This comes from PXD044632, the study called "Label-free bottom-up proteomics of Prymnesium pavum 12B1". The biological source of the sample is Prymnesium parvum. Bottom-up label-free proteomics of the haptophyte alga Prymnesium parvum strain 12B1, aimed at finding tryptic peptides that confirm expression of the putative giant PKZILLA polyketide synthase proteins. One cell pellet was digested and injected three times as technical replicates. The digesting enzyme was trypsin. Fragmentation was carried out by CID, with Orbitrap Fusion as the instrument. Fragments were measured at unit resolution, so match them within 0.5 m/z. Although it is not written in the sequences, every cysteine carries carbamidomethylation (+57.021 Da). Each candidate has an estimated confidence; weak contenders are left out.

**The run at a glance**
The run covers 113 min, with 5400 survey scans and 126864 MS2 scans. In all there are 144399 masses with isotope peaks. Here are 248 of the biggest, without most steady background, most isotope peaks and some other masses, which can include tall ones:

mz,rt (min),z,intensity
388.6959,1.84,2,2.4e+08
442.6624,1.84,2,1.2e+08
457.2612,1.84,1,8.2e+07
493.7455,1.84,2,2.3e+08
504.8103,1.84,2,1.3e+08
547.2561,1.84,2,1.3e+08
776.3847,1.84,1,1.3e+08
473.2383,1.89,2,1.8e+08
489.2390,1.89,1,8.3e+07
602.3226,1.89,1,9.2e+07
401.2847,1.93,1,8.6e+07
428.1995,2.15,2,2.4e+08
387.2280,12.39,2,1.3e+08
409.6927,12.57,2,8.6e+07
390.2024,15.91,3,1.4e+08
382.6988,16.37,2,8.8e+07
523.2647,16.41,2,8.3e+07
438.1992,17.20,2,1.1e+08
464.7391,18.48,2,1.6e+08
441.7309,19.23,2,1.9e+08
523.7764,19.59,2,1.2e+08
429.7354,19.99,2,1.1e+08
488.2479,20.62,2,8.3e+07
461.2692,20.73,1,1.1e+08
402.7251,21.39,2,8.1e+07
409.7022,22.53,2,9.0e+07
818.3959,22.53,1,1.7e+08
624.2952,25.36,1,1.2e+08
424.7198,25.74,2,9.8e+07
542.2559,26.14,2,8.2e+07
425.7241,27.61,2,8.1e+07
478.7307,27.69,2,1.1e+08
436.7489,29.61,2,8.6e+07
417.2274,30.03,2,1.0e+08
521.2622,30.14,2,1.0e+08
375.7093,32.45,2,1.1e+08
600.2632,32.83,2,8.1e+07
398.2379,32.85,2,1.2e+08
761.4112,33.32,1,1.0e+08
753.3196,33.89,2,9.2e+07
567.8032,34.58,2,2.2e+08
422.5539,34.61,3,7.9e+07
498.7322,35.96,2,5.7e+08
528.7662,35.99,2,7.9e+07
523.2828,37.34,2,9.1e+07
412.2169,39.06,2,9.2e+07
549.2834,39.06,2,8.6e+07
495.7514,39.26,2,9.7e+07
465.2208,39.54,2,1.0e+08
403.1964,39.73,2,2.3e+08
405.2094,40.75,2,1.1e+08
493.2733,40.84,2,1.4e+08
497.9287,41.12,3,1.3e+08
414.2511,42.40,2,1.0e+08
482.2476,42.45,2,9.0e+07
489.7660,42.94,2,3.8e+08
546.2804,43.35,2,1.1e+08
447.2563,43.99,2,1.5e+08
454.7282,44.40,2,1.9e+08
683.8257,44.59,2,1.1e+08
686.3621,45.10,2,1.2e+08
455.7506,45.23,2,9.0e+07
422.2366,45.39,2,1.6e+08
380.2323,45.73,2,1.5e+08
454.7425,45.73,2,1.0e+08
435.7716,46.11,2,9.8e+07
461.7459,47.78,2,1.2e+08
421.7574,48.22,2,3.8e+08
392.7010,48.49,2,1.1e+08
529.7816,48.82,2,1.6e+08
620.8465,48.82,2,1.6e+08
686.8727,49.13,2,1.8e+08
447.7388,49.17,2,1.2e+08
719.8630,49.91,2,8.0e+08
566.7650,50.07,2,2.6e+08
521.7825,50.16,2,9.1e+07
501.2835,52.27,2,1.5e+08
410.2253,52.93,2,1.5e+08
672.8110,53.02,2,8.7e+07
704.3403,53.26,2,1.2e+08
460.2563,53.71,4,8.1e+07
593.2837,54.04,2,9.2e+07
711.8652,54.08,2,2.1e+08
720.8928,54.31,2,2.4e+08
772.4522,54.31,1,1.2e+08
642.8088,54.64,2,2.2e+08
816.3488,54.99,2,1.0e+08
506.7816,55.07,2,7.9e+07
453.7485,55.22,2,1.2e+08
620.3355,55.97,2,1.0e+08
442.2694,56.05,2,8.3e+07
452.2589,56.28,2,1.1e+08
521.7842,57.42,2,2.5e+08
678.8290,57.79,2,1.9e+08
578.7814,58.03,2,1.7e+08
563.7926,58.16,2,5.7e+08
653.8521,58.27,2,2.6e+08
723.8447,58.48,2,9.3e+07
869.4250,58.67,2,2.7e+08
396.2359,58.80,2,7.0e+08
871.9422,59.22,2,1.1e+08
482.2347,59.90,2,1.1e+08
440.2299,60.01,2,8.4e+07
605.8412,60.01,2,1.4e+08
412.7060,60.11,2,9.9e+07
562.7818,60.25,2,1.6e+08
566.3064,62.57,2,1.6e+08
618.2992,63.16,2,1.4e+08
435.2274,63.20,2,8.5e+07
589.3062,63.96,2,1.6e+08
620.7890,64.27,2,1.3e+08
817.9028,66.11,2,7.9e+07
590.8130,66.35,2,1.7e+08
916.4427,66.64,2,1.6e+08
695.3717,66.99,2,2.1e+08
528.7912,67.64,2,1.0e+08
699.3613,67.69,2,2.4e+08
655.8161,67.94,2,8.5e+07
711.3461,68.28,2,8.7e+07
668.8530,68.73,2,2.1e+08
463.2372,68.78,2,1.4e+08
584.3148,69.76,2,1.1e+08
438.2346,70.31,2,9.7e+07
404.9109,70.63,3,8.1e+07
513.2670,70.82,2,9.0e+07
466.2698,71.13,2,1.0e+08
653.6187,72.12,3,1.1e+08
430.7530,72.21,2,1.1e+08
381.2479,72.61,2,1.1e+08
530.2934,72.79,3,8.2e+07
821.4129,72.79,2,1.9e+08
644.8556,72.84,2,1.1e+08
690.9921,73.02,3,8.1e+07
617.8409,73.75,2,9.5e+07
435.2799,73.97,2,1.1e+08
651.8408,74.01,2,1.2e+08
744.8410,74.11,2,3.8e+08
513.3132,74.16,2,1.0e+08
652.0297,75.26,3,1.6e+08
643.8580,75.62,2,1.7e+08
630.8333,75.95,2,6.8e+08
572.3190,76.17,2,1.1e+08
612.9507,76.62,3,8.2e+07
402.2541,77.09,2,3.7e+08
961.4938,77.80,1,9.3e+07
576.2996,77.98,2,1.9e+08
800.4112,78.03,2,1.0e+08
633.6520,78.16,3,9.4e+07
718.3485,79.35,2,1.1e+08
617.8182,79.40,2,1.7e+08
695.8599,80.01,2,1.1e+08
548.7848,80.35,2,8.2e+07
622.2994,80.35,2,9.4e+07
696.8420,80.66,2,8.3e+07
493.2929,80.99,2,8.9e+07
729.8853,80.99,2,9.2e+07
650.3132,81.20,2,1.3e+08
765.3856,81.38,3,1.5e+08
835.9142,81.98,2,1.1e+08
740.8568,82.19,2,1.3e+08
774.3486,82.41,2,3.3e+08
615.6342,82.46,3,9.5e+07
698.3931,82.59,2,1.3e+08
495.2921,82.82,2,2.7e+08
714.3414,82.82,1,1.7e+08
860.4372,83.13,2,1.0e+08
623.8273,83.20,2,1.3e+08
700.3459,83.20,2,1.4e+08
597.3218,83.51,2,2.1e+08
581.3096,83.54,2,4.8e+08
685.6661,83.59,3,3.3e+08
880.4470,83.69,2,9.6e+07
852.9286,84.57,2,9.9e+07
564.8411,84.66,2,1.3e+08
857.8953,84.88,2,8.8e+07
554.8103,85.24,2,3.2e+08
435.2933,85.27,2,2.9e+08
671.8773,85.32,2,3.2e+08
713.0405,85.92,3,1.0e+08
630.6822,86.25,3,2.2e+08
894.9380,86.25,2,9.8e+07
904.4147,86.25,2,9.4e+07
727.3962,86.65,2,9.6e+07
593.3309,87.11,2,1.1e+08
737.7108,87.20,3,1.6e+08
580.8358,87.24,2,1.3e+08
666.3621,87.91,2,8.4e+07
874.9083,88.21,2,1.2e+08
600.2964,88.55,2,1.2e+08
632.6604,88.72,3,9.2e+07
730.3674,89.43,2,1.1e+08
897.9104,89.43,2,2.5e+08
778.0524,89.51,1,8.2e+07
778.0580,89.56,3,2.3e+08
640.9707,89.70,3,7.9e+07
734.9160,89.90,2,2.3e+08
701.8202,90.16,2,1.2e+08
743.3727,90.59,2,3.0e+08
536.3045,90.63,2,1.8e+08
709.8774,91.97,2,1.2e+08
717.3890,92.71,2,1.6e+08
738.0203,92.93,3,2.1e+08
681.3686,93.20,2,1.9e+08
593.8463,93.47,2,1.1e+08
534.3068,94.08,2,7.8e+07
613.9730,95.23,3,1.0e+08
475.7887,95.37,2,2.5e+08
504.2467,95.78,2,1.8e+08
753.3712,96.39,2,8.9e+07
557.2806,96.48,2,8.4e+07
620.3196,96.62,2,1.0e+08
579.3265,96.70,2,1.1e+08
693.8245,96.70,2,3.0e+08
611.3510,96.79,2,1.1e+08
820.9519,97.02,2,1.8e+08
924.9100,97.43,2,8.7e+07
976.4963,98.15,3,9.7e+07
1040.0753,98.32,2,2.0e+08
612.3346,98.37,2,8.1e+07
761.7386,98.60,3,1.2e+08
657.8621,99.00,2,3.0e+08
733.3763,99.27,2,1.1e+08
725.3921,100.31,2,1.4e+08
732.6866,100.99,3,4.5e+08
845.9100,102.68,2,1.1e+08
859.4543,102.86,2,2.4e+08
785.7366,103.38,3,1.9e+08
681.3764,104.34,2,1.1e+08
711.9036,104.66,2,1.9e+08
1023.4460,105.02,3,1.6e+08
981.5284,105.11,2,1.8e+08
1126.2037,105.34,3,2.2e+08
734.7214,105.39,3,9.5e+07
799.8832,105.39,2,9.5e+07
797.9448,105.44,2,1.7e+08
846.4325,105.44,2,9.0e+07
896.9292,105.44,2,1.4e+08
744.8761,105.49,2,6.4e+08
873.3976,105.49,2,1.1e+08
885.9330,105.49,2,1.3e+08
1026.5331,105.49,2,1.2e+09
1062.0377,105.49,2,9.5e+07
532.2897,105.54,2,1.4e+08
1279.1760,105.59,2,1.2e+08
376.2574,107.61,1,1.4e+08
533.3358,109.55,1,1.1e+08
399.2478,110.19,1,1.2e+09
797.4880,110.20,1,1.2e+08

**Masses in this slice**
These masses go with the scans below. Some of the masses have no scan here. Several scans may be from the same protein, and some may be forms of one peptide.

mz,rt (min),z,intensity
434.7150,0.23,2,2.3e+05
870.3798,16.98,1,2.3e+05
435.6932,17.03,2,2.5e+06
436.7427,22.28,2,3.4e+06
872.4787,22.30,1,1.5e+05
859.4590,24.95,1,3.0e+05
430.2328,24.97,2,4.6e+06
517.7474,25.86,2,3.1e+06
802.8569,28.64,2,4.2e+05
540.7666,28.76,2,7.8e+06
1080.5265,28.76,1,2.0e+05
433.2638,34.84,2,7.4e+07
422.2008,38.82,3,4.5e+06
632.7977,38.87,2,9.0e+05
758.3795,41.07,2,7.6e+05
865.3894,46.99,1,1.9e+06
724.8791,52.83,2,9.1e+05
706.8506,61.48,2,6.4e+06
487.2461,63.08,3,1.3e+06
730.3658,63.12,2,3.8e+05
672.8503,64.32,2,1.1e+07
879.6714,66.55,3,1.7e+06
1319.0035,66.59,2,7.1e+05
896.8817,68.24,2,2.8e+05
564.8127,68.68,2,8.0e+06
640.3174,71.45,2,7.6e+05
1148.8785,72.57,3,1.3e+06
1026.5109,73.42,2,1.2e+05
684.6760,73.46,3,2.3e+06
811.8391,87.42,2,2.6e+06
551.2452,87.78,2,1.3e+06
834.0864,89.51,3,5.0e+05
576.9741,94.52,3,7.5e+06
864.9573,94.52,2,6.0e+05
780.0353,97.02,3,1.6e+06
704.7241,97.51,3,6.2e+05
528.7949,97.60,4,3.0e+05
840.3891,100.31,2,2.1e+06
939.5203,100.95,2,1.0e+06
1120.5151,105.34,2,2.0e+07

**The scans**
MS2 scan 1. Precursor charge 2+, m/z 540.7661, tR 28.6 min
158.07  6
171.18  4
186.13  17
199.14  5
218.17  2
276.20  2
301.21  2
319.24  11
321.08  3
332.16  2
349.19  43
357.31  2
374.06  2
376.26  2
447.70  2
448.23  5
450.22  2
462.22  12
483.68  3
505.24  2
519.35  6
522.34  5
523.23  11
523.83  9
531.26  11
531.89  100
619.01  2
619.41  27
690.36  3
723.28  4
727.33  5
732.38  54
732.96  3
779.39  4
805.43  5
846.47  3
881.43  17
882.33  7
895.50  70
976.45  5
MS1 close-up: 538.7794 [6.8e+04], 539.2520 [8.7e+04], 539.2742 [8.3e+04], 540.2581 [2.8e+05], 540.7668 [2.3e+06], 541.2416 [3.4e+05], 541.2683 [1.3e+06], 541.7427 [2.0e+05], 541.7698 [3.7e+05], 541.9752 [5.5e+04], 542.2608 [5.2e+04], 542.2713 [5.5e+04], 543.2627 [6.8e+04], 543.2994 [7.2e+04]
Labelled peaks: y2 +AK (218.17), y3 +T (319.24), y4 +G (376.26), y5 +E (505.24), y6 +N (619.41), y7 +I (732.38), y8 +Y (895.50), y8 2+ (448.23), b2 +NA (186.13), b3 +Y (349.19), b4 +I (462.22), b3-NH3 (332.16), b8-NH3 (846.47), a2 (158.07), parent-H2O 2+ (531.89)
First choice: NAYINEGTAK
Match confidence: firm, 99%
Protein: Uncharacterized protein (AB1Y20_015623, A0AB34K125)

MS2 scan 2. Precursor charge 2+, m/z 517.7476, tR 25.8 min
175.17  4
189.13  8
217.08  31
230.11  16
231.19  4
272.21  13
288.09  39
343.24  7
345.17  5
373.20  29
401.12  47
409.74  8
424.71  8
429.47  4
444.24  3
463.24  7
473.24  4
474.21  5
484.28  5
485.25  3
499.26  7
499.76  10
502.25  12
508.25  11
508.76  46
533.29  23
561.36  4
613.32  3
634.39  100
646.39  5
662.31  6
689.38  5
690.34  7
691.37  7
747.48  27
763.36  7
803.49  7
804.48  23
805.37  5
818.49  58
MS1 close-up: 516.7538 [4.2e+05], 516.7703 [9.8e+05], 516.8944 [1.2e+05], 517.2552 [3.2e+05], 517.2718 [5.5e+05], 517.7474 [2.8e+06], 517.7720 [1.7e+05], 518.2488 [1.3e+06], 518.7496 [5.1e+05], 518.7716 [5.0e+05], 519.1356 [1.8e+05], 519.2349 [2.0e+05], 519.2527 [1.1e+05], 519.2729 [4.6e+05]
Labelled peaks: y1 +R (175.17), y2 +P (272.21), y3 +T (373.20), y4 +C (533.29), y5 +T (634.39), y6 +I (747.48), y7 +A (818.49), y7 2+ (409.74), b2 +SE (217.08), b3 +A (288.09), b4 +I (401.12), b5 +T (502.25), b6 +C (662.31), b7 +T (763.36), b5-H2O (484.28), a2 (189.13), parent-H2O 2+ (508.76)
First choice: SEAITCTPR
Match confidence: firm, 99%
Protein: peptidylprolyl isomerase (AB1Y20_015325, A0AB34K159)

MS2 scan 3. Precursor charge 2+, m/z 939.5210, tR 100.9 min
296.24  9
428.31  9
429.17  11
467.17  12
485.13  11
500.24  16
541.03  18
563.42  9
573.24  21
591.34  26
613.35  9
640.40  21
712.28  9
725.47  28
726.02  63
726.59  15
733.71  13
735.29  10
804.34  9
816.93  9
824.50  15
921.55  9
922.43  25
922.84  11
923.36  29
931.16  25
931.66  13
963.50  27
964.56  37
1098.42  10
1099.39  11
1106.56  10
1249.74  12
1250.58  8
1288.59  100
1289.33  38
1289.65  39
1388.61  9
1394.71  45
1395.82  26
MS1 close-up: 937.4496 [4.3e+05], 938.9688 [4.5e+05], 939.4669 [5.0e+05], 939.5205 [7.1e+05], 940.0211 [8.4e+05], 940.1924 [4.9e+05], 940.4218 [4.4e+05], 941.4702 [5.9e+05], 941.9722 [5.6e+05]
Labelled peaks: none made
First choice: unknown

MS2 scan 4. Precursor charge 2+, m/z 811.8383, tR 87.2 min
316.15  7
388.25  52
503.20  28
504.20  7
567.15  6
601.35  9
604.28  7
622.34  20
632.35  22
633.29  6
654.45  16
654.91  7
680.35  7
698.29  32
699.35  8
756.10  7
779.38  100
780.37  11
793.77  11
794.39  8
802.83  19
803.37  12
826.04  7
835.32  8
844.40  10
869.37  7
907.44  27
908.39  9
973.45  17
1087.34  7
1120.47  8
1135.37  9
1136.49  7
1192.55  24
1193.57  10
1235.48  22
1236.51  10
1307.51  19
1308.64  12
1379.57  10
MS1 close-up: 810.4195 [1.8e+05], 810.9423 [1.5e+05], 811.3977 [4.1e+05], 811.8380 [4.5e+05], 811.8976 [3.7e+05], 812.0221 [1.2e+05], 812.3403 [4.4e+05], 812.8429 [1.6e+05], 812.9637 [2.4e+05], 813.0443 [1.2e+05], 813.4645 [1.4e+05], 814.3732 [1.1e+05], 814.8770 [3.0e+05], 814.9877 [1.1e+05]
Labelled peaks: y4 (388.25), y5 +D (503.20), y6 +E (632.35), y7 +F (779.38), y8 +Q (907.44), y11 +GPM (1192.55), y12 +D (1307.51), y12 2+ (654.45), b2 +EW (316.15), b7 (844.40), b9 +FE (1120.47), b10 +D (1235.48), b5-H2O (567.15), b6-H2O (698.29), b8-H2O (973.45), parent-H2O 2+ (802.83), y5 M+1 (504.20), y6 M+1 (633.29), b6-H2O M+1 (699.35), y7 M+1 (780.37), y8 M+1 (908.39), y11 M+1 (1193.57), b10 M+1 (1236.51), y12 M+1 (1308.64)
First choice: EWDGPMQFEDPSGK
Match confidence: firm, 99%
Protein: Cytochrome c peroxidase, mitochondrial (AB1Y20_011687, A0AB34IJ87)

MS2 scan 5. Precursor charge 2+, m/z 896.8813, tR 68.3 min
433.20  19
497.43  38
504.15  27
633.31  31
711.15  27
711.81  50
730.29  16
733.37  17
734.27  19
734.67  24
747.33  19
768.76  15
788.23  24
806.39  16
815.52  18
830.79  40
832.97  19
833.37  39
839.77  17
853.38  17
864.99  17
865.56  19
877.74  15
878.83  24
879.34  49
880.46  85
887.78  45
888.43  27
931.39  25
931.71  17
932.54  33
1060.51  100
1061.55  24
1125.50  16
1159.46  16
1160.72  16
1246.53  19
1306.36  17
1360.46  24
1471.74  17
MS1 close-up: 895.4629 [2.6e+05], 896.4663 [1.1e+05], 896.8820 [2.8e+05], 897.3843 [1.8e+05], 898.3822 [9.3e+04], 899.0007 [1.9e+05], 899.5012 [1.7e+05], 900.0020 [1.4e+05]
Labelled peaks: y3 +EER (433.20), y4 +A (504.15), y5 +E (633.31), y8 +GQL (931.39), y9 +E (1060.51), y10 +V (1159.46), y11 +S (1246.53), y13 2+ +EC (768.76), b7 (733.37), b13 (1360.46), parent-H2O 2+ (887.78), y9 M+1 (1061.55)
First choice: GEAECSVEGQLEAEER
Match confidence: firm, 99%
Protein: Uncharacterized protein (AB1Y20_016371, A0AB34IF13)

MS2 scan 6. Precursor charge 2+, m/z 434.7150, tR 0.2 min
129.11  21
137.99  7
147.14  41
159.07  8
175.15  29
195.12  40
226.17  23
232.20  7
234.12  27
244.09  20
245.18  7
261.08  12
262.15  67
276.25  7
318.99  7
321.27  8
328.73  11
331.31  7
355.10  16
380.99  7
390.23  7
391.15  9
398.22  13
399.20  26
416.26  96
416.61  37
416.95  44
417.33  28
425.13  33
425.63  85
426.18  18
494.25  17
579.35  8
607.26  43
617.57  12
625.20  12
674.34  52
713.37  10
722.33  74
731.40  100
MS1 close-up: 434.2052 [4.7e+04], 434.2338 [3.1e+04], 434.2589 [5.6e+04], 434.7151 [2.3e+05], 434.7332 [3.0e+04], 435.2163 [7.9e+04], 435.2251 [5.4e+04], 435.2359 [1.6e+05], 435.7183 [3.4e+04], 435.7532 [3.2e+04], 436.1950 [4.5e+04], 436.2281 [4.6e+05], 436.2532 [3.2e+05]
Labelled peaks: y1 +K (147.14), y2 +D (262.15), y7 (674.34), y8 +G (731.40), b2 +HG (195.12), b6 (494.25), b7 +L (607.26), b8 +D (722.33), y1-H2O (129.11), y2-H2O (244.09), y7-H2O 2+ (328.73), y8-H2O (713.37), b3-H2O (234.12), a7 (579.35), parent-H2O 2+ (425.63)
First choice: HGGNAGLDK
Match confidence: firm, 99%
Protein: Cytochrome c peroxidase, mitochondrial (AB1Y20_011687, A0AB34IJ87)

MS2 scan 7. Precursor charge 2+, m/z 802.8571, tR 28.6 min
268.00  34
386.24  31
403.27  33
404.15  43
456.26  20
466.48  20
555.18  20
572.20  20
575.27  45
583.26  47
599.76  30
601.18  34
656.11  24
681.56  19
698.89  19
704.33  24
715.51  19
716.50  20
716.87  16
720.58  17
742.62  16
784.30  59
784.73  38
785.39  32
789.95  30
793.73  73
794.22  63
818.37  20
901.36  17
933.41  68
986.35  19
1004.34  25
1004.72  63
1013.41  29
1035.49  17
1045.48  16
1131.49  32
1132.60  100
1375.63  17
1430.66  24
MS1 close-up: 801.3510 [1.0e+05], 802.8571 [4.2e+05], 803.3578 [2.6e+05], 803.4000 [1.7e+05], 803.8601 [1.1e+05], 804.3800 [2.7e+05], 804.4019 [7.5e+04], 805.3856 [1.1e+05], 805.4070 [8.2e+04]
Labelled peaks: y3 +EVR (403.27), y5 +TA (575.27), y6 +E (704.33), y7 +N (818.37), y8 +D (933.41), y9 +A (1004.72), y10 +Q (1132.60), y12 +NE (1375.63), b6 (601.18), b9 +ADN (901.36), b11 +ET (1131.49), b14 +AEV (1430.66), y9-H2O (986.35), b6-H2O (583.26), b10-NH3 (1013.41), b5-NH3 or y4-H2O (456.26), parent-H2O 2+ (793.73)
First choice: ASANEQADNETAEVR
Match confidence: firm, 99%
Protein: Uncharacterized protein (AB1Y20_022428, A0AB34JJD1)

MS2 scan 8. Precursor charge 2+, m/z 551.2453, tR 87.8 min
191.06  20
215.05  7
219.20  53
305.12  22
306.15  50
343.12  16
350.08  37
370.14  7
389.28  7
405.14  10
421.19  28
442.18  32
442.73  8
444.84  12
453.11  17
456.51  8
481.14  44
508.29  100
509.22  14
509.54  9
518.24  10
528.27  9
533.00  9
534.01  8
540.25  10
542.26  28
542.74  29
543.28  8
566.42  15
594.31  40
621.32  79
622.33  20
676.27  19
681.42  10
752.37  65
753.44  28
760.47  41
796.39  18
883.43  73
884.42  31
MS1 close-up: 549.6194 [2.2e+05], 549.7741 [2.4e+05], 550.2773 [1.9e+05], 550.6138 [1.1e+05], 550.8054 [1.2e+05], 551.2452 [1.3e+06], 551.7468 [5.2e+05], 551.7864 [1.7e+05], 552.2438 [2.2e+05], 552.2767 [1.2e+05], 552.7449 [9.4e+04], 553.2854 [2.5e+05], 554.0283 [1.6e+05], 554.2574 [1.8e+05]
Labelled peaks: y2 +MR (306.15), y3 +D (421.19), y4 +S (508.29), y5 +L (621.32), y6 +M (752.37), y7 +M (883.43), y7 2+ (442.18), b2 +FA (219.20), b3 +M (350.08), b4 +M (481.14), b5 +L (594.31), b6 +S (681.42), b7 +D (796.39), a2 (191.06), parent-H2O 2+ (542.26), y4 M+1 (509.22), y5 M+1 (622.33), y6 M+1 (753.44), y7 M+1 (884.42)
First choice: FAMMLSDMR
Match confidence: firm, 99%
Protein: peptidylprolyl isomerase (AB1Y20_015325, A0AB34K159)

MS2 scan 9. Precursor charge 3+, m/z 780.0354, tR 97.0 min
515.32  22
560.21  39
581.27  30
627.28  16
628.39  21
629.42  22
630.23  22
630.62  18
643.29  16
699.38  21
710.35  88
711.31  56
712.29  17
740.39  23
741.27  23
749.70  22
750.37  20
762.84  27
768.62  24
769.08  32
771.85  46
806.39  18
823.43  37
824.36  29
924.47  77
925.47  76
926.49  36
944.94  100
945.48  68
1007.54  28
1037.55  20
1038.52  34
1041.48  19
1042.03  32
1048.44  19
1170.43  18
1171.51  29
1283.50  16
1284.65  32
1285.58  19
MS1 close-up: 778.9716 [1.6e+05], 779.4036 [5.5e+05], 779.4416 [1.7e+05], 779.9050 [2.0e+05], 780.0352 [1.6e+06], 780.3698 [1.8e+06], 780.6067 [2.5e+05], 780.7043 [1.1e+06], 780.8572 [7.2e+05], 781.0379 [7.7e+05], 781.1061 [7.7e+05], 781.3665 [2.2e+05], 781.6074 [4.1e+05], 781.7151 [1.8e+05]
Labelled peaks: y4 (581.27), y5 +E (710.35), y6 +I (823.43), y7 +T (924.47), y8 +I (1037.55), y18 2+ (1041.48), b9 (945.48), b11-NH3 (1171.51)
First choice: EQGATDDDLKDIITIENYER
Match confidence: good, 90%
Protein: peptidylprolyl isomerase (AB1Y20_015325, A0AB34K159)

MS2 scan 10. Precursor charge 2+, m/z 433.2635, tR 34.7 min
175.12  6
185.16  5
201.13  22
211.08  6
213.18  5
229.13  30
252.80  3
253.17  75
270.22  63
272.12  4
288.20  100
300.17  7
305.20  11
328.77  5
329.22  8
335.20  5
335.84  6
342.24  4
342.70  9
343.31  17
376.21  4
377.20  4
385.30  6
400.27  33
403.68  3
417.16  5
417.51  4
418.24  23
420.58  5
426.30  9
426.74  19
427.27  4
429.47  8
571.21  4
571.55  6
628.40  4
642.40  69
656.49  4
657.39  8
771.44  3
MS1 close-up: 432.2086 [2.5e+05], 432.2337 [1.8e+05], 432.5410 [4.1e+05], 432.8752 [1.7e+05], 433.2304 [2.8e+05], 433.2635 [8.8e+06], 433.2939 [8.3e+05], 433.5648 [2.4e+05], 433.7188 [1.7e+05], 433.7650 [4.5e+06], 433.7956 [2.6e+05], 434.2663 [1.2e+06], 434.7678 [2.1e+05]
Labelled peaks: none made
First choice: unidentified

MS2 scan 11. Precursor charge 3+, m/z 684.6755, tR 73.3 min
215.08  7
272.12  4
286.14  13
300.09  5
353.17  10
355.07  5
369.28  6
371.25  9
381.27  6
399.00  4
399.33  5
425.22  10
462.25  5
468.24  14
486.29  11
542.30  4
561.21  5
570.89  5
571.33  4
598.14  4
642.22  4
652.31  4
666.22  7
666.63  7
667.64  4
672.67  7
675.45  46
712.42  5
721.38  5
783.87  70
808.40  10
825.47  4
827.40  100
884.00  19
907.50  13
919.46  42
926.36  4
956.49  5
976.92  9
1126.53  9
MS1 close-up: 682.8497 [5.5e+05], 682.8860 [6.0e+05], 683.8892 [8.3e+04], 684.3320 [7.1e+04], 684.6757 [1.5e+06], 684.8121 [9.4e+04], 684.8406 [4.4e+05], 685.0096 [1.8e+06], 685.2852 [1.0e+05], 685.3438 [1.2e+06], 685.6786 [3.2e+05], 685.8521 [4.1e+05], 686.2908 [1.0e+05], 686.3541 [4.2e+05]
Labelled peaks: y10 2+ (542.30), y12 2+ +VT (642.22), y15 2+ +PDA (783.87), y16 2+ +S (827.40), y17 2+ +L (884.00), y18 2+ +A (919.46), y19 2+ +D (976.92), b2 +VD (215.08), b3 +A (286.14), b4 +L (399.33), b5 +S (486.29), b4-H2O (381.27), b5-H2O (468.24), a4 (371.25)
First choice: VDALSPDAVTPDGRLPDADK
Match confidence: good, 90%
Protein: Cytochrome c peroxidase, mitochondrial (AB1Y20_011687, A0AB34IJ87)

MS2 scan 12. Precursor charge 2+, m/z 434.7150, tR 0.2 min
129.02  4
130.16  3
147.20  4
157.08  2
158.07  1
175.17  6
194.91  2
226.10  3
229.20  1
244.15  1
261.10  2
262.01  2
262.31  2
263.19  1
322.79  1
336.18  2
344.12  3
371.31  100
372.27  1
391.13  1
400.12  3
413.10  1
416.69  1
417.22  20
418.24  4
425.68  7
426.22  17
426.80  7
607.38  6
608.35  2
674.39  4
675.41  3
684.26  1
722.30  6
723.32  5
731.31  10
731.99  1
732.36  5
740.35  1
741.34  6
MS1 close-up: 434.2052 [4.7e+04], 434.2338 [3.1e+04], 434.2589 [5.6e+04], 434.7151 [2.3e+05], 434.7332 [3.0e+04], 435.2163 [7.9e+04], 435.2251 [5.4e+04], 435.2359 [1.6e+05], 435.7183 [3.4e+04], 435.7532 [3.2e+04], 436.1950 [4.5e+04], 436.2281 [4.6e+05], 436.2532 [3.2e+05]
Same precursor as scan 6 and at about the same time. Shared peaks include that scan's b7, b8, y1, y7 and y8.
Labelled peaks: y1 +K (147.20), y7 (674.39), y8 +G (731.31), b7 (607.38), b8 +D (722.30), b7 M+1 (608.35)
First choice: HGGNAGLDK
Match confidence: good, 95%
Protein: Cytochrome c peroxidase, mitochondrial (AB1Y20_011687, A0AB34IJ87)

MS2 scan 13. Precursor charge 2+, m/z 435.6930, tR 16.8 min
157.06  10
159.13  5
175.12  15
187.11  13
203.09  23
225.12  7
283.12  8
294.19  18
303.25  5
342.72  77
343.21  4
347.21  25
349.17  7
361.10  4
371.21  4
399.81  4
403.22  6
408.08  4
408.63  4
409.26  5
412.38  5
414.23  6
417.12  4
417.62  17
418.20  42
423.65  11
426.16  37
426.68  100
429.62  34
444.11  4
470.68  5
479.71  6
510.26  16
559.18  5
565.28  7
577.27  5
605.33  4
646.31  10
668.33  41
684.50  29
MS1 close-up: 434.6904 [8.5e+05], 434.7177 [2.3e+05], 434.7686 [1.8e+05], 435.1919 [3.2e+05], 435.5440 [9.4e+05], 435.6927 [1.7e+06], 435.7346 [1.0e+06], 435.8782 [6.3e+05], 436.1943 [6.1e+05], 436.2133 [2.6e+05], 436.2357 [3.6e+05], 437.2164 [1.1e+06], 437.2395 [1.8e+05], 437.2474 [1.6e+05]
Labelled peaks: y2 +FK (294.19), y3 +D (409.26), y4 +T (510.26), y6 +GT (668.33), b2 +SD (203.09), b4 +GT (361.10), b6 +TD (577.27), b4-H2O (343.21), b5-H2O (444.11), b6-H2O (559.18), a2 (175.12), parent-H2O 2+ (426.68)
First choice: SDGTTDFK
Match confidence: firm, 99%
Protein: Uncharacterized protein (AB1Y20_015623, A0AB34K125)

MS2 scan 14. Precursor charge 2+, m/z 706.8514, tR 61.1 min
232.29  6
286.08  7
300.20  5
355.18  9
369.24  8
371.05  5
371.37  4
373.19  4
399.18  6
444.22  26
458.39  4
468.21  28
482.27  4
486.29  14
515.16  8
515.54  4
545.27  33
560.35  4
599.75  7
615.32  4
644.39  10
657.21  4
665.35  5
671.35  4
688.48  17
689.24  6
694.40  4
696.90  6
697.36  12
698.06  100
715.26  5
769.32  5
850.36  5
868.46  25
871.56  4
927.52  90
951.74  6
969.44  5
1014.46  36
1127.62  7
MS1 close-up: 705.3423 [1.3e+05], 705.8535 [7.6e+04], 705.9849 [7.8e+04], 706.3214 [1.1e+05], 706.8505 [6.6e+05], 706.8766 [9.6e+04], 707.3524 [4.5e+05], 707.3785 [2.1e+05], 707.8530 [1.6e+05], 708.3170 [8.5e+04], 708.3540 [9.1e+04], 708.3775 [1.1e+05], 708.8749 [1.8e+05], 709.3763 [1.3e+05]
Relative to scan 11, this peptide measures about 639.32 Da lighter. The peaks in common include scan 11's b3, b4 and b5. Moved by the same mass, divided by the ion's charge: that scan's y18 2+ to 599.75 (y12 2+ here).
Labelled peaks: y2 +GR (232.29), y4 +PD (444.22), y5 +T (545.27), y6 +V (644.39), y7 +A (715.26), y9 +PD (927.52), y10 +S (1014.46), y11 +L (1127.62), y12 2+ +A (599.75), b3 +VDA (286.08), b4 +L (399.18), b5 +S (486.29), b8 +PDA (769.32), b9 +V (868.46), b10 +T (969.44), y7-H2O (697.36), b5-H2O (468.21), b9-H2O (850.36), a4 (371.37), a5 (458.39), parent-H2O 2+ (698.06)
First choice: VDALSPDAVTPDGR
Match confidence: firm, 99%
Protein: Cytochrome c peroxidase, mitochondrial (AB1Y20_011687, A0AB34IJ87)

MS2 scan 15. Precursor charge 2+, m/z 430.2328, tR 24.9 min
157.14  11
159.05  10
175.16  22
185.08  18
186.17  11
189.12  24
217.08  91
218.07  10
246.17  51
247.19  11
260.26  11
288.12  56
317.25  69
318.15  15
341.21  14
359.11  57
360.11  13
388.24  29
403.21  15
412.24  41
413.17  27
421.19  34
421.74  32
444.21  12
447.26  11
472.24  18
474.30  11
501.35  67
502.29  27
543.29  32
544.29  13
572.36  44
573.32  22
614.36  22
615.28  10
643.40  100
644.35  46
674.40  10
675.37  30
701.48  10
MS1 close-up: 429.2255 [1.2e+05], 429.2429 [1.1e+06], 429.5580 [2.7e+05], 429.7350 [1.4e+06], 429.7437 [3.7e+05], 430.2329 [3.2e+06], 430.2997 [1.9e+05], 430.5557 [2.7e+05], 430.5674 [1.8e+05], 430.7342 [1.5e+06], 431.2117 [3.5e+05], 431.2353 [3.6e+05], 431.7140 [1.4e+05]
Labelled peaks: y1 +R (175.16), y2 +A (246.17), y3 +A (317.25), y4 +A (388.24), y5 +L (501.35), y6 +A (572.36), y7 +E (701.48), b2 +SA (159.05), b3 +E (288.12), b4 +A (359.11), b5 +L (472.24), b6 +A (543.29), b7 +A (614.36), y1-H2O (157.14), b4-H2O (341.21), a3 (260.26), a5 (444.21), parent-H2O 2+ (421.19), b4 M+1 (360.11), y5 M+1 (502.29), b6 M+1 (544.29), y6 M+1 (573.32), b7 M+1 (615.28)
First choice: SAEALAAAR
Match confidence: firm, 99%
Protein: Uncharacterized protein (AB1Y20_016371, A0AB34IF13)

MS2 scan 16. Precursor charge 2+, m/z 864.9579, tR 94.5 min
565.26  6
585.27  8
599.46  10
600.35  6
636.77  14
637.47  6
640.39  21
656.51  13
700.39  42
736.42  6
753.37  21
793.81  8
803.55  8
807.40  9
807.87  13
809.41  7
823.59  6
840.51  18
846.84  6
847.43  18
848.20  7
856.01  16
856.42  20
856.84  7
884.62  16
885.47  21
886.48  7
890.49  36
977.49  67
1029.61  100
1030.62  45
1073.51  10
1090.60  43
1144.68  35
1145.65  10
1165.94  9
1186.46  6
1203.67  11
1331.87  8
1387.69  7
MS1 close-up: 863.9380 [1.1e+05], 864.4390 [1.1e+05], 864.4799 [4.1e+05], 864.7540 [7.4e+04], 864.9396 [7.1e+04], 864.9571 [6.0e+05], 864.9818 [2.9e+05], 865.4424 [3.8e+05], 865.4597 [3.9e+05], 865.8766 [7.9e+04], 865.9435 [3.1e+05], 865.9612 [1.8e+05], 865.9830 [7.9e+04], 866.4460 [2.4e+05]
Labelled peaks: y5 (599.46), y6 +G (656.51), y7 +F (803.55), y9 +PE (1029.61), y10 +D (1144.68), y11 2+ +K (636.77), y12 +D (1387.69), y14 2+ +LI (807.40), b5 (585.27), b6 +D (700.39), b9 +PEF (1073.51), parent-H2O 2+ (856.01), y9 M+1 (1030.62), y10 M+1 (1145.65)
First choice: DLIDKDPEFGPTLLR
Match confidence: firm, 99%
Protein: Cytochrome c peroxidase, mitochondrial (AB1Y20_011687, A0AB34IJ87)

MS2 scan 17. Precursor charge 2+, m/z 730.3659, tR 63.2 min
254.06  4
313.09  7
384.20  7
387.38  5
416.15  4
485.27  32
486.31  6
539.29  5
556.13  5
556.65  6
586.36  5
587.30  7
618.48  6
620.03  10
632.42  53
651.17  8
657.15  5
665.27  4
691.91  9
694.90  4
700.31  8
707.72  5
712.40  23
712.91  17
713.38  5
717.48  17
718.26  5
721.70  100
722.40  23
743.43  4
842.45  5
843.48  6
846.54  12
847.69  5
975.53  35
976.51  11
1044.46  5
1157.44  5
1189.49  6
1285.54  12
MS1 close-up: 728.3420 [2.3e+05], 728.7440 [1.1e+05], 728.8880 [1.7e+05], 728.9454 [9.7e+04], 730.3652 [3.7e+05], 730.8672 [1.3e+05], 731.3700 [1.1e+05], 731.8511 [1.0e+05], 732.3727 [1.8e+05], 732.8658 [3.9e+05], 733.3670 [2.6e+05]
Labelled peaks: y3 +LQR (416.15), y5 +MA (618.48), y6 +V (717.48), y7 +E (846.54), y8 +E (975.53), y10 +VD (1189.49), b4 (485.27), b6 +EE (743.43), b7 +V (842.45), b9 +MA (1044.46), b10 +L (1157.44), b11 +Q (1285.54), y6-NH3 (700.31), b2-NH3 (254.06), a5 (586.36), parent-H2O 2+ (721.70), b4 M+1 (486.31), y7 M+1 (847.69), y8 M+1 (976.51)
First choice: NRVDEEVMALQR
Match confidence: firm, 99%
Protein: peptidylprolyl isomerase (AB1Y20_015325, A0AB34K159)

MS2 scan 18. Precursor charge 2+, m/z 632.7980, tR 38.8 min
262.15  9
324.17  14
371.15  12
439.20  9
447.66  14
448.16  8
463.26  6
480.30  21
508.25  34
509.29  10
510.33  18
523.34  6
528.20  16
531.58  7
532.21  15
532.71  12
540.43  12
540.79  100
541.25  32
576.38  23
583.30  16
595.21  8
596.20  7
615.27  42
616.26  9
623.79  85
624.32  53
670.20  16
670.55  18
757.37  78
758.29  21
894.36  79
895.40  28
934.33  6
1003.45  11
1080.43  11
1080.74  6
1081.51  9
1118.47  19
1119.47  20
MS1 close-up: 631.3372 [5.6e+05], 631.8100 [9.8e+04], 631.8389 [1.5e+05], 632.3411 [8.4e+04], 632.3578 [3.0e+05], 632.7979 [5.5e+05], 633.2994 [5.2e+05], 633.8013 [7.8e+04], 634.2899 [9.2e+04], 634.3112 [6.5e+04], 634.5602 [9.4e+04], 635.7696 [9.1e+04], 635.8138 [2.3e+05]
Labelled peaks: y2 +DK (262.15), y5 +GTY (583.30), y6 +S (670.20), y7 +S (757.37), y8 +H (894.36), y8 2+ (447.66), y9 +W (1080.43), y9 2+ (540.79), y10 2+ +A (576.38), b3 +LAW (371.15), b4 +H (508.25), b5 +S (595.21), b9 (1003.45), b10 +D (1118.47), y9-H2O 2+ (531.58), a4 (480.30), parent-H2O 2+ (623.79), b4 M+1 (509.29), y7 M+1 (758.29), y8 M+1 (895.40)
First choice: LAWHSSGTYDK
Match confidence: firm, 99%
Protein: Cytochrome c peroxidase, mitochondrial (AB1Y20_011687, A0AB34IJ87)

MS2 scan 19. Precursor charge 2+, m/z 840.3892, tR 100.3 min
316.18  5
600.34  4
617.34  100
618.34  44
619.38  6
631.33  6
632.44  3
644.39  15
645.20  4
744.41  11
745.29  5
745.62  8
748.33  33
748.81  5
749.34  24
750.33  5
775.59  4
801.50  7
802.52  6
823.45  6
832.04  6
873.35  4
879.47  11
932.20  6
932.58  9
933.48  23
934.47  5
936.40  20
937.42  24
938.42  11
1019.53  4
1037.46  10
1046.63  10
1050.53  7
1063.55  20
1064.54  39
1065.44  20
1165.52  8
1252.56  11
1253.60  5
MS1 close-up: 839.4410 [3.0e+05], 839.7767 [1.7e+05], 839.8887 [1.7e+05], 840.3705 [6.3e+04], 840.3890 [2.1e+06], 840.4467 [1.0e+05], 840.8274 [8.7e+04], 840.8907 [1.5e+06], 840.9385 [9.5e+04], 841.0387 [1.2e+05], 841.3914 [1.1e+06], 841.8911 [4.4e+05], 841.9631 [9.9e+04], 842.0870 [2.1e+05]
Labelled peaks: y6 (617.34), y7 +M (748.33), y8 +M (879.47), y9 +G (936.40), b3 +ALM (316.18), b6 +LSD (631.33), b7 +L (744.41), b8 +G (801.50), b9 +M (932.58), b10 +M (1063.55), y6-NH3 (600.34), y6 M+1 (618.34), b7 M+1 (745.29)
First choice: ALMLSDLGMMPSNDGK
Match confidence: good, 90%
Protein: Ribosome recycling factor domain-containing protein (AB1Y20_008078, A0AB34IVU5)

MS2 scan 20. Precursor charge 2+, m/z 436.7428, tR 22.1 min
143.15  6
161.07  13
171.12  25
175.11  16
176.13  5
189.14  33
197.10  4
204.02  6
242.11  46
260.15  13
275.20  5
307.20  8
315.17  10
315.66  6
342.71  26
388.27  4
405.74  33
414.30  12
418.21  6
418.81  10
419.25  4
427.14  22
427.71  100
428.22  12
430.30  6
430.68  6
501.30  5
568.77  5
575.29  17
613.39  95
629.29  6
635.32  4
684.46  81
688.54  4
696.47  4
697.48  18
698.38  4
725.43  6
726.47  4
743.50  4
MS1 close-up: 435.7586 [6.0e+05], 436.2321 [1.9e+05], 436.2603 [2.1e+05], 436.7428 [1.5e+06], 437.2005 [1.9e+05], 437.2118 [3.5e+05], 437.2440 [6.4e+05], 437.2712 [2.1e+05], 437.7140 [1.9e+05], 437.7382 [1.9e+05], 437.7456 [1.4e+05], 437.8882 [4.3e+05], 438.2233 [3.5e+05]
Labelled peaks: y2 +GK (204.02), y3 +A (275.20), y4 +L (388.27), y6 +PQ (613.39), y6 2+ (307.20), y7 +A (684.46), y7 2+ (342.71), b2 +TS (189.14), b3 +A (260.15), b2-H2O (171.12), b3-H2O (242.11), a2 (161.07), parent-H2O 2+ (427.71)
First choice: TSAPQLAGK
Match confidence: firm, 99%
Protein: peptidylprolyl isomerase (AB1Y20_015325, A0AB34K159)

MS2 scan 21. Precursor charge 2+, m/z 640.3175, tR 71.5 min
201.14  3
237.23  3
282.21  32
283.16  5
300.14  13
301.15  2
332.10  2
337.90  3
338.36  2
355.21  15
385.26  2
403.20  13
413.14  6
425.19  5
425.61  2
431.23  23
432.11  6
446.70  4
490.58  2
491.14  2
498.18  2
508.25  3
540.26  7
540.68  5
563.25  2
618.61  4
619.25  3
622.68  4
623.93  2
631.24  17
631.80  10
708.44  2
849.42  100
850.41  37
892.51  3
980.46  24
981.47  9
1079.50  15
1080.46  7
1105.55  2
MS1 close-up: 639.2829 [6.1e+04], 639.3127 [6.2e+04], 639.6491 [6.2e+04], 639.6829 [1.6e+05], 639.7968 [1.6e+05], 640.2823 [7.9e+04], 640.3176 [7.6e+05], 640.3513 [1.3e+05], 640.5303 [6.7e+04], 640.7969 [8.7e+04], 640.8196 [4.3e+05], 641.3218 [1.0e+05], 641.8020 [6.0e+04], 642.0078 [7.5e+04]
Labelled peaks: y4 (508.25), y7 +PDE (849.42), y7 2+ (425.19), y8 +M (980.46), y9 +V (1079.50), y9 2+ (540.26), b2 +VT (201.14), b3 +V (300.14), b4 +M (431.23), b10 (1105.55), y5-H2O (619.25), b3-H2O (282.21), b4-H2O (413.14), a4 (403.20), parent-H2O 2+ (631.24), b4 M+1 (432.11), y7 M+1 (850.41), y8 M+1 (981.47), y9 M+1 (1080.46)
First choice: VTVMPDEGIYR
Match confidence: firm, 99%
Protein: UBC core domain-containing protein (AB1Y20_006256, A0AB34J285)

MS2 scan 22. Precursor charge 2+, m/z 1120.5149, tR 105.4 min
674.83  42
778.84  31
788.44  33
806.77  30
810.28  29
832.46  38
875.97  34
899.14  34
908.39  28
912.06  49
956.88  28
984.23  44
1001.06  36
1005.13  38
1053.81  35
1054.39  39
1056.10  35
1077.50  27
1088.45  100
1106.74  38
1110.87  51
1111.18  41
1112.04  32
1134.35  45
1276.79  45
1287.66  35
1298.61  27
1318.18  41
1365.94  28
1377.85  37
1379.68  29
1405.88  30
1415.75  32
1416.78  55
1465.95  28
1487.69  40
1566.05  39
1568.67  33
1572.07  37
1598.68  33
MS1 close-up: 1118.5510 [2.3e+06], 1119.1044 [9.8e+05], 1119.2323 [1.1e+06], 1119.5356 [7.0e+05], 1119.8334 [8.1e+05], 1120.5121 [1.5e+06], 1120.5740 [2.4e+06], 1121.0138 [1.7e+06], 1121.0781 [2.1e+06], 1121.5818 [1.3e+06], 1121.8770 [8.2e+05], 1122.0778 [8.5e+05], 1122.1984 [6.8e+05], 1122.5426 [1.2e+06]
Labelled peaks: none made
First choice: not identified

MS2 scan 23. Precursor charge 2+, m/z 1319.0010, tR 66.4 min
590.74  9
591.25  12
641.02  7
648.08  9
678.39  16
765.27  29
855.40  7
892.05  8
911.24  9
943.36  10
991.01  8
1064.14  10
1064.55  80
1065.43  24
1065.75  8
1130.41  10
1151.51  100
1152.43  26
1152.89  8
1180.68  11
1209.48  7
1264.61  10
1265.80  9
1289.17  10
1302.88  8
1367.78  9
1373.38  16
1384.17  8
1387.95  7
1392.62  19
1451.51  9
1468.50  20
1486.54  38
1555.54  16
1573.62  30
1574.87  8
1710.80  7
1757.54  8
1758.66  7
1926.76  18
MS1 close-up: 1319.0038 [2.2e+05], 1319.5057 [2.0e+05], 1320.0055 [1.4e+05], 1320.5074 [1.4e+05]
Labelled peaks: y5 (591.25), y6 +S (678.39), y7 +S (765.27), y10 +PSD (1064.55), y11 +S (1151.51), y12 +I (1264.61), y13 +Q (1392.62), y16 2+ +SDD (855.40), y18 +GC (1926.76), b11 (1130.41), b13 +DQ (1373.38), b14 +I (1486.54), b15 +S (1573.62), b17 +PS (1757.54), b9-NH3 (911.24), b14-H2O (1468.50), b15-H2O (1555.54), y10 M+1 (1065.43), y11 M+1 (1152.43), y12 M+1 (1265.80), b17 M+1 (1758.66)
First choice: FGCSGSDGCSDDQISPSDSSPMSTR
Match confidence: good, 90%
Protein: Uncharacterized protein (AB1Y20_015623, A0AB34K125)

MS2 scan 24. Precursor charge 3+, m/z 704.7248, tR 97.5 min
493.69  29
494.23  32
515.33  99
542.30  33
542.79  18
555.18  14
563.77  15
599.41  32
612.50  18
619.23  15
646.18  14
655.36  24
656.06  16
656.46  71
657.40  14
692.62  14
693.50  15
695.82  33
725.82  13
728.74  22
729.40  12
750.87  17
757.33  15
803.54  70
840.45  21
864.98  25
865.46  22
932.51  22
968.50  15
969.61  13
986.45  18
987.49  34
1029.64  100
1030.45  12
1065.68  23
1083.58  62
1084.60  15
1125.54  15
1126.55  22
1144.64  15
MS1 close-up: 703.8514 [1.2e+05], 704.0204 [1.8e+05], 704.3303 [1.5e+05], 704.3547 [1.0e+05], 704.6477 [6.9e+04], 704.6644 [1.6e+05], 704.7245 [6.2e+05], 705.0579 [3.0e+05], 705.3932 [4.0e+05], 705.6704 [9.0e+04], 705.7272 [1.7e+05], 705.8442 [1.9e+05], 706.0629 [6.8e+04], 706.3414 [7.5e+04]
Relative to scan 16, the neutral mass is about 383.25 Da heavier. Recurring here: scan 16's y5, y6, y7, y9 and y10. Moved by the same mass: that scan's b5 to 968.50 (b9 here), b6 to 1083.58 (b10 here).
Labelled peaks: y5 (599.41), y6 +G (656.46), y7 +F (803.54), y8 +E (932.51), y9 +P (1029.64), y9 2+ (515.33), y10 +D (1144.64), y13 2+ +IDK (750.87), y15 2+ +DL (864.98), b6 (612.50), b8 +ID (840.45), b9 +K (968.50), b10 +D (1083.58), b10 2+ (542.30), b12 2+ +PE (655.36), b14 2+ +FG (757.33), y6 M+1 (657.40), y9 M+1 (1030.45), b10 M+1 (1084.60)
First choice: AALKDLIDKDPEFGPTLLR
Match confidence: firm, 99%
Protein: Cytochrome c peroxidase, mitochondrial (AB1Y20_011687, A0AB34IJ87)

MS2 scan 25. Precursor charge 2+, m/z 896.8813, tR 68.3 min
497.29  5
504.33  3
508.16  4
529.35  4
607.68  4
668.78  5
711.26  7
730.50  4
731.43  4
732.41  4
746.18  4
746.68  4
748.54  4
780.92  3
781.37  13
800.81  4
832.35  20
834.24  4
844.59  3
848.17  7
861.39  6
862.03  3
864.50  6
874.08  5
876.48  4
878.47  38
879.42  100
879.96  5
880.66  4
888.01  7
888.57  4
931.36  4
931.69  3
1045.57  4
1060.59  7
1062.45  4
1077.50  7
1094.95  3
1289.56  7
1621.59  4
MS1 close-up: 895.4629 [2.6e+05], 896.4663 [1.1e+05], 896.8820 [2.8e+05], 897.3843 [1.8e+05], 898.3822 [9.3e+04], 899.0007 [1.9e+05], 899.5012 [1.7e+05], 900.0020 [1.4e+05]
Same precursor as scan 5 and at about the same time. Recurring here: that scan's y4, y8 and y9.
Labelled peaks: y4 (504.33), y6 +LE (746.18), y8 +GQ (931.36), y9 +E (1060.59), b12 (1289.56), a8 (834.24), parent-H2O 2+ (888.01)
First choice: GEAECSVEGQLEAEER
Match confidence: good, 90%
Protein: Uncharacterized protein (AB1Y20_016371, A0AB34IF13)

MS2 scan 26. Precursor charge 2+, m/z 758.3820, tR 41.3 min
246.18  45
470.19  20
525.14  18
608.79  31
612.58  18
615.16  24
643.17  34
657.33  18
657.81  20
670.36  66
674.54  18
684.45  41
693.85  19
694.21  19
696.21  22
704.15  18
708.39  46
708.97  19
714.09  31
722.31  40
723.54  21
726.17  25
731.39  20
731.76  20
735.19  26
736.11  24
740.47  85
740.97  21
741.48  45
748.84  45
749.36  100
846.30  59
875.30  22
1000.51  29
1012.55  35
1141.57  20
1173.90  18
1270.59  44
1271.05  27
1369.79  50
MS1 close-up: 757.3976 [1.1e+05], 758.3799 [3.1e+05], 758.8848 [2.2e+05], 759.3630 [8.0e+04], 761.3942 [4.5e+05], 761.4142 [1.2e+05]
Labelled peaks: y2 +VK (246.18), y7 (846.30), b6 (670.36), b9 +NEV (1012.55), b10 +E (1141.57), b11 +E (1270.59), b12 +V (1369.79), parent-H2O 2+ (749.36)
First choice: LREGVDNEVEEVK
Match confidence: good, 90%
Protein: peptidylprolyl isomerase (AB1Y20_015325, A0AB34K159)

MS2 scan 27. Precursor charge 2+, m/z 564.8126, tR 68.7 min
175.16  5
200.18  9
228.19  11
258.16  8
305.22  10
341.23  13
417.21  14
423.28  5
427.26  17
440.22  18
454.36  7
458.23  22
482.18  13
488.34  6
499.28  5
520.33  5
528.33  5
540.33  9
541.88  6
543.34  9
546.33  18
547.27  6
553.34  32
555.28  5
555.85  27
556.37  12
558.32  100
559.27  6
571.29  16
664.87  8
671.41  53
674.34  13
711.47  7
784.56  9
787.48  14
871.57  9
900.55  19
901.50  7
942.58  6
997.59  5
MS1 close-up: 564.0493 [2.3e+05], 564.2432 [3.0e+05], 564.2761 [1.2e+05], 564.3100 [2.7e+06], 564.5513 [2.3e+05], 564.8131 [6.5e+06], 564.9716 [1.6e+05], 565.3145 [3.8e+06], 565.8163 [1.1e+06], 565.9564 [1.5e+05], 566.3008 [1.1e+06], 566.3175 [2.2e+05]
Labelled peaks: y5 (558.32), y6 +L (671.41), y7 +I (784.56), y8 +S (871.57), y9 +A (942.58), b3 +GEA (258.16), b5 +SI (458.23), b6 +L (571.29), b10 (997.59), b10 2+ (499.28), y5-H2O (540.33), y8-H2O 2+ (427.26), b5-H2O (440.22), b6-H2O (553.34), a6 (543.34), parent-H2O 2+ (555.85), y5 M+1 (559.27)
First choice: GEASILPSNKL
Match confidence: firm, 99%
Protein: Uncharacterized protein (AB1Y20_015623, A0AB34K125)

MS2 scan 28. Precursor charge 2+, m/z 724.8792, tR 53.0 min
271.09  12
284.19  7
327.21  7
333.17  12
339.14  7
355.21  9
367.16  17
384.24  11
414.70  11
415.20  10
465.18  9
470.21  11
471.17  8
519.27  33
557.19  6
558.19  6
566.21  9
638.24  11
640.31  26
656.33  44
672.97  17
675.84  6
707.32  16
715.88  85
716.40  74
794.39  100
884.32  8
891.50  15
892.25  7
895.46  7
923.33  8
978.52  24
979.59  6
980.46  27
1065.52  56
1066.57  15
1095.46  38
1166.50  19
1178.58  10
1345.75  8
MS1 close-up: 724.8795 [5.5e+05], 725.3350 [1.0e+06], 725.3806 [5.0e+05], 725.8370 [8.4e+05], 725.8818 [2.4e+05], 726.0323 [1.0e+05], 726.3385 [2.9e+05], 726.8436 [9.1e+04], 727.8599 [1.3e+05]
Labelled peaks: y3 +DAK (333.17), y5 +SV (519.27), y9 (891.50), y10 +S (978.52), y11 +S (1065.52), y12 +I (1178.58), b3 +QAA (271.09), b4 +I (384.24), y4-NH3 (415.20), b4-NH3 (367.16), parent-H2O 2+ (715.88), y10 M+1 (979.59), y11 M+1 (1066.57)
First choice: QAAISSGTTISVDAK
Match confidence: firm, 99%
Protein: Uncharacterized protein (AB1Y20_015623, A0AB34K125)

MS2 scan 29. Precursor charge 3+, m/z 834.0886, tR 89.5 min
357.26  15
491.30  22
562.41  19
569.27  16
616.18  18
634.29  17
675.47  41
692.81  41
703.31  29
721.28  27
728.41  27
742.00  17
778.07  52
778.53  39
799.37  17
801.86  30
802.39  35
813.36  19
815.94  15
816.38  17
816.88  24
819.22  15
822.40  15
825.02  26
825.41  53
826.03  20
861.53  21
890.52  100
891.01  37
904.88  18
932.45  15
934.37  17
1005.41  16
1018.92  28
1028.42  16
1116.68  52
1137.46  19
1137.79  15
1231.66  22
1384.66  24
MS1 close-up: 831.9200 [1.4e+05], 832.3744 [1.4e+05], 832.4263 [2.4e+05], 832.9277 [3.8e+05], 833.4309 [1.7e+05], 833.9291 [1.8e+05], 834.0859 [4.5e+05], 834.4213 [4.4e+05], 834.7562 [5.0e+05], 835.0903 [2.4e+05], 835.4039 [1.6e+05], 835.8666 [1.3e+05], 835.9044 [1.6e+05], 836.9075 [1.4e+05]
Labelled peaks: y5 (491.30), y6 +A (562.41), y7 +L (675.47), y9 +SV (861.53), y10 +A (932.45), y12 +PS (1116.68), y13 +D (1231.66), y18 2+ (890.52), y19 2+ +S (934.37), y21 2+ +GL (1018.92), b6 (634.29), b7 +S (721.28), b10 +PPI (1028.42), b13 +KID (1384.66), b13 2+ (692.81), b20 2+ (1005.41), b7-H2O (703.31), y13 2+ or b6-H2O (616.18)
First choice: SSCEGLSPPIKIDPSASVLAGDATK
Match confidence: good, 90%
Protein: Uncharacterized protein (AB1Y20_015623, A0AB34K125)

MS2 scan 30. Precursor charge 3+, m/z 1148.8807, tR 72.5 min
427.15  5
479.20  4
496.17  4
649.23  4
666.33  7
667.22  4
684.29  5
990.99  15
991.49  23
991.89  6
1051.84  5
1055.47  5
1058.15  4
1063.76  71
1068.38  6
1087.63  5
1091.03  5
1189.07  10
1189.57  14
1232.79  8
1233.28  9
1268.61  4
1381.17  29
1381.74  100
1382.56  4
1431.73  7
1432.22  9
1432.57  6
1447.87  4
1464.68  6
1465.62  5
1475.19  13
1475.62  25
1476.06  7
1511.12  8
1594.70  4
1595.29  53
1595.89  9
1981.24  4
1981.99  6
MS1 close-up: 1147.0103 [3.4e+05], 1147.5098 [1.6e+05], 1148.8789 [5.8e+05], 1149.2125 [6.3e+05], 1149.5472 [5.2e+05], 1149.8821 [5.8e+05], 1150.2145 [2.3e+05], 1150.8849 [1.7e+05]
Labelled peaks: y19 2+ (990.99), y20 2+ +E (1055.47), y21 2+ +A (1091.03), y23 2+ +PV (1189.57), y24 2+ +S (1232.79), y25 2+ +A (1268.61), y27 2+ +PE (1381.17), y28 2+ +T (1431.73), y29 2+ +S (1475.62), y30 2+ +A (1511.12), y32 2+ +PA (1594.70), y32 3+ (1063.76), b6 (496.17), b8 +ST (684.29), b12 (1068.38), b16 (1464.68), b6-NH3 (479.20), b8-H2O (666.33), b16 M+1 (1465.62)
First choice: NAAPAASTPEASPVAEPPVETTNAESHVEAEAATK
Match confidence: good, 90%
Protein: peptidylprolyl isomerase (AB1Y20_015325, A0AB34K159)

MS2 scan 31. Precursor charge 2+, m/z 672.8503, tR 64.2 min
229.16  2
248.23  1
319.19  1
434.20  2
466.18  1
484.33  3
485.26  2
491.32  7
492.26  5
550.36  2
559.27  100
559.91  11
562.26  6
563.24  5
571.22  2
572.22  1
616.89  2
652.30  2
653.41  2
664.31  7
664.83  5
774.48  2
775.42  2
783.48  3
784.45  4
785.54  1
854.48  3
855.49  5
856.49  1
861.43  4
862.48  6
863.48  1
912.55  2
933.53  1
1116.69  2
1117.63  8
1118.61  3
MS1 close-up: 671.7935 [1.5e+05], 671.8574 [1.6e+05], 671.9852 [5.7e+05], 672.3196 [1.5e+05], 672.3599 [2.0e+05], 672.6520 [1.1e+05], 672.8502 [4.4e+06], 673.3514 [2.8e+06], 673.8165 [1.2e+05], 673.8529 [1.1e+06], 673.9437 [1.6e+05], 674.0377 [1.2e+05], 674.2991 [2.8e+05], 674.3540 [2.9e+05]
Against scan 29, this peptide measures about 1155.56 Da lighter. Shared peaks include that scan's y5, y6 and y9. Shifted by that mass: scan 29's b13 to 229.16 (b2 here).
Labelled peaks: y2 +TK (248.23), y3 +A (319.19), y4 +D (434.20), y5 +G (491.32), y6 +A (562.26), y9 +SVL (861.43), y12 2+ +PSA (559.27), b2 +ID (229.16), b5 +PSA (484.33), b6 +S (571.22), b8 +VL (783.48), b9 +A (854.48), b7-H2O (652.30)
First choice: IDPSASVLAGDATK
Match confidence: firm, 99%
Protein: Uncharacterized protein (AB1Y20_015623, A0AB34K125)

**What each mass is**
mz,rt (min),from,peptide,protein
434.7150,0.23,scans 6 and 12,HGGNAGLDK,"Cytochrome c peroxidase, mitochondrial (A0AB34IJ87)"
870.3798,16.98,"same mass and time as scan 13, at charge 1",SDGTTDFK,Uncharacterized protein (A0AB34K125)
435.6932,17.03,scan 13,SDGTTDFK,Uncharacterized protein (A0AB34K125)
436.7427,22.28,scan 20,TSAPQLAGK,peptidylprolyl isomerase (A0AB34K159)
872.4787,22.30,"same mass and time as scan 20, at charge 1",TSAPQLAGK,peptidylprolyl isomerase (A0AB34K159)
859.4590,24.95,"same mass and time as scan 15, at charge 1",SAEALAAAR,Uncharacterized protein (A0AB34IF13)
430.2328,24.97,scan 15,SAEALAAAR,Uncharacterized protein (A0AB34IF13)
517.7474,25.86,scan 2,SEAITCTPR,peptidylprolyl isomerase (A0AB34K159)
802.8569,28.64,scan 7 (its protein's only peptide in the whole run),ASANEQADNETAEVR,Uncharacterized protein (A0AB34JJD1) (rests on one peptide)
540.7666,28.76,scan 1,NAYINEGTAK,Uncharacterized protein (A0AB34K125)
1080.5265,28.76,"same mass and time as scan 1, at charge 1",NAYINEGTAK,Uncharacterized protein (A0AB34K125)
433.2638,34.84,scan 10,unknown,-
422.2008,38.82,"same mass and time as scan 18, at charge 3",LAWHSSGTYDK,"Cytochrome c peroxidase, mitochondrial (A0AB34IJ87)"
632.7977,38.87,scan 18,LAWHSSGTYDK,"Cytochrome c peroxidase, mitochondrial (A0AB34IJ87)"
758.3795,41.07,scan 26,LREGVDNEVEEVK,peptidylprolyl isomerase (A0AB34K159)
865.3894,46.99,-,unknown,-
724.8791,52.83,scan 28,QAAISSGTTISVDAK,Uncharacterized protein (A0AB34K125)
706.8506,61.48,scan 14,VDALSPDAVTPDGR,"Cytochrome c peroxidase, mitochondrial (A0AB34IJ87)"
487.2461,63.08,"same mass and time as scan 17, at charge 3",NRVDEEVMALQR,peptidylprolyl isomerase (A0AB34K159)
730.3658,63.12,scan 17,NRVDEEVMALQR,peptidylprolyl isomerase (A0AB34K159)
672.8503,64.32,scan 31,IDPSASVLAGDATK,Uncharacterized protein (A0AB34K125)
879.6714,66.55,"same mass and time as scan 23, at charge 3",FGCSGSDGCSDDQISPSDSSPMSTR,Uncharacterized protein (A0AB34K125)
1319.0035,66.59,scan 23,FGCSGSDGCSDDQISPSDSSPMSTR,Uncharacterized protein (A0AB34K125)
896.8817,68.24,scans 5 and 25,GEAECSVEGQLEAEER,Uncharacterized protein (A0AB34IF13)
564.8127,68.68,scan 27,GEASILPSNKL,Uncharacterized protein (A0AB34K125)
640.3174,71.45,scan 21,VTVMPDEGIYR,UBC core domain-containing protein (A0AB34J285)
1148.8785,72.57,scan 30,NAAPAASTPEASPVAEPPVETTNAESHVEAEAATK,peptidylprolyl isomerase (A0AB34K159)
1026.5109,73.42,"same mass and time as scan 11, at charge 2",VDALSPDAVTPDGRLPDADK,"Cytochrome c peroxidase, mitochondrial (A0AB34IJ87)"
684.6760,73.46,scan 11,VDALSPDAVTPDGRLPDADK,"Cytochrome c peroxidase, mitochondrial (A0AB34IJ87)"
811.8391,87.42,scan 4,EWDGPMQFEDPSGK,"Cytochrome c peroxidase, mitochondrial (A0AB34IJ87)"
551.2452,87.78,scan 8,FAMMLSDMR,peptidylprolyl isomerase (A0AB34K159)
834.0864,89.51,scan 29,SSCEGLSPPIKIDPSASVLAGDATK,Uncharacterized protein (A0AB34K125)
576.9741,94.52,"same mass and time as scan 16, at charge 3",DLIDKDPEFGPTLLR,"Cytochrome c peroxidase, mitochondrial (A0AB34IJ87)"
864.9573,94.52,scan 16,DLIDKDPEFGPTLLR,"Cytochrome c peroxidase, mitochondrial (A0AB34IJ87)"
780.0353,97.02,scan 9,EQGATDDDLKDIITIENYER,peptidylprolyl isomerase (A0AB34K159)
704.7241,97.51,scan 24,AALKDLIDKDPEFGPTLLR,"Cytochrome c peroxidase, mitochondrial (A0AB34IJ87)"
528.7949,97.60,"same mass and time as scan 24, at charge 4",AALKDLIDKDPEFGPTLLR,"Cytochrome c peroxidase, mitochondrial (A0AB34IJ87)"
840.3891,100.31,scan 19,ALMLSDLGMMPSNDGK,Ribosome recycling factor domain-containing protein (A0AB34IVU5)
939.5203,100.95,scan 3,unknown,-
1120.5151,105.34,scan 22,unknown,-

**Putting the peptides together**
- Scans 1, 13, 23, 27, 28, 29 and 31: 7 peptides of Uncharacterized protein (AB1Y20_015623, A0AB34K125). These scans cover residues 106-130, 140-179, 304-311 and 382-402 of its 402 residues.
- Scans 2, 8, 9, 17, 20, 26 and 30: 7 peptides of peptidylprolyl isomerase (AB1Y20_015325, A0AB34K159). These scans cover residues 48-56, 289-297, 337-349, 384-412, 445-456 and 532-566 of its 590 residues.
- Scans 4, 6, 11, 12, 14, 16, 18 and 24: 7 peptides of Cytochrome c peroxidase, mitochondrial (AB1Y20_011687, A0AB34IJ87). These scans cover residues 57-86, 106-114, 158-177 and 249-262 of its 317 residues.
- Scans 5, 15 and 25: 2 peptides of Uncharacterized protein (AB1Y20_016371, A0AB34IF13). These scans cover residues 82-90 and 161-176 of its 429 residues.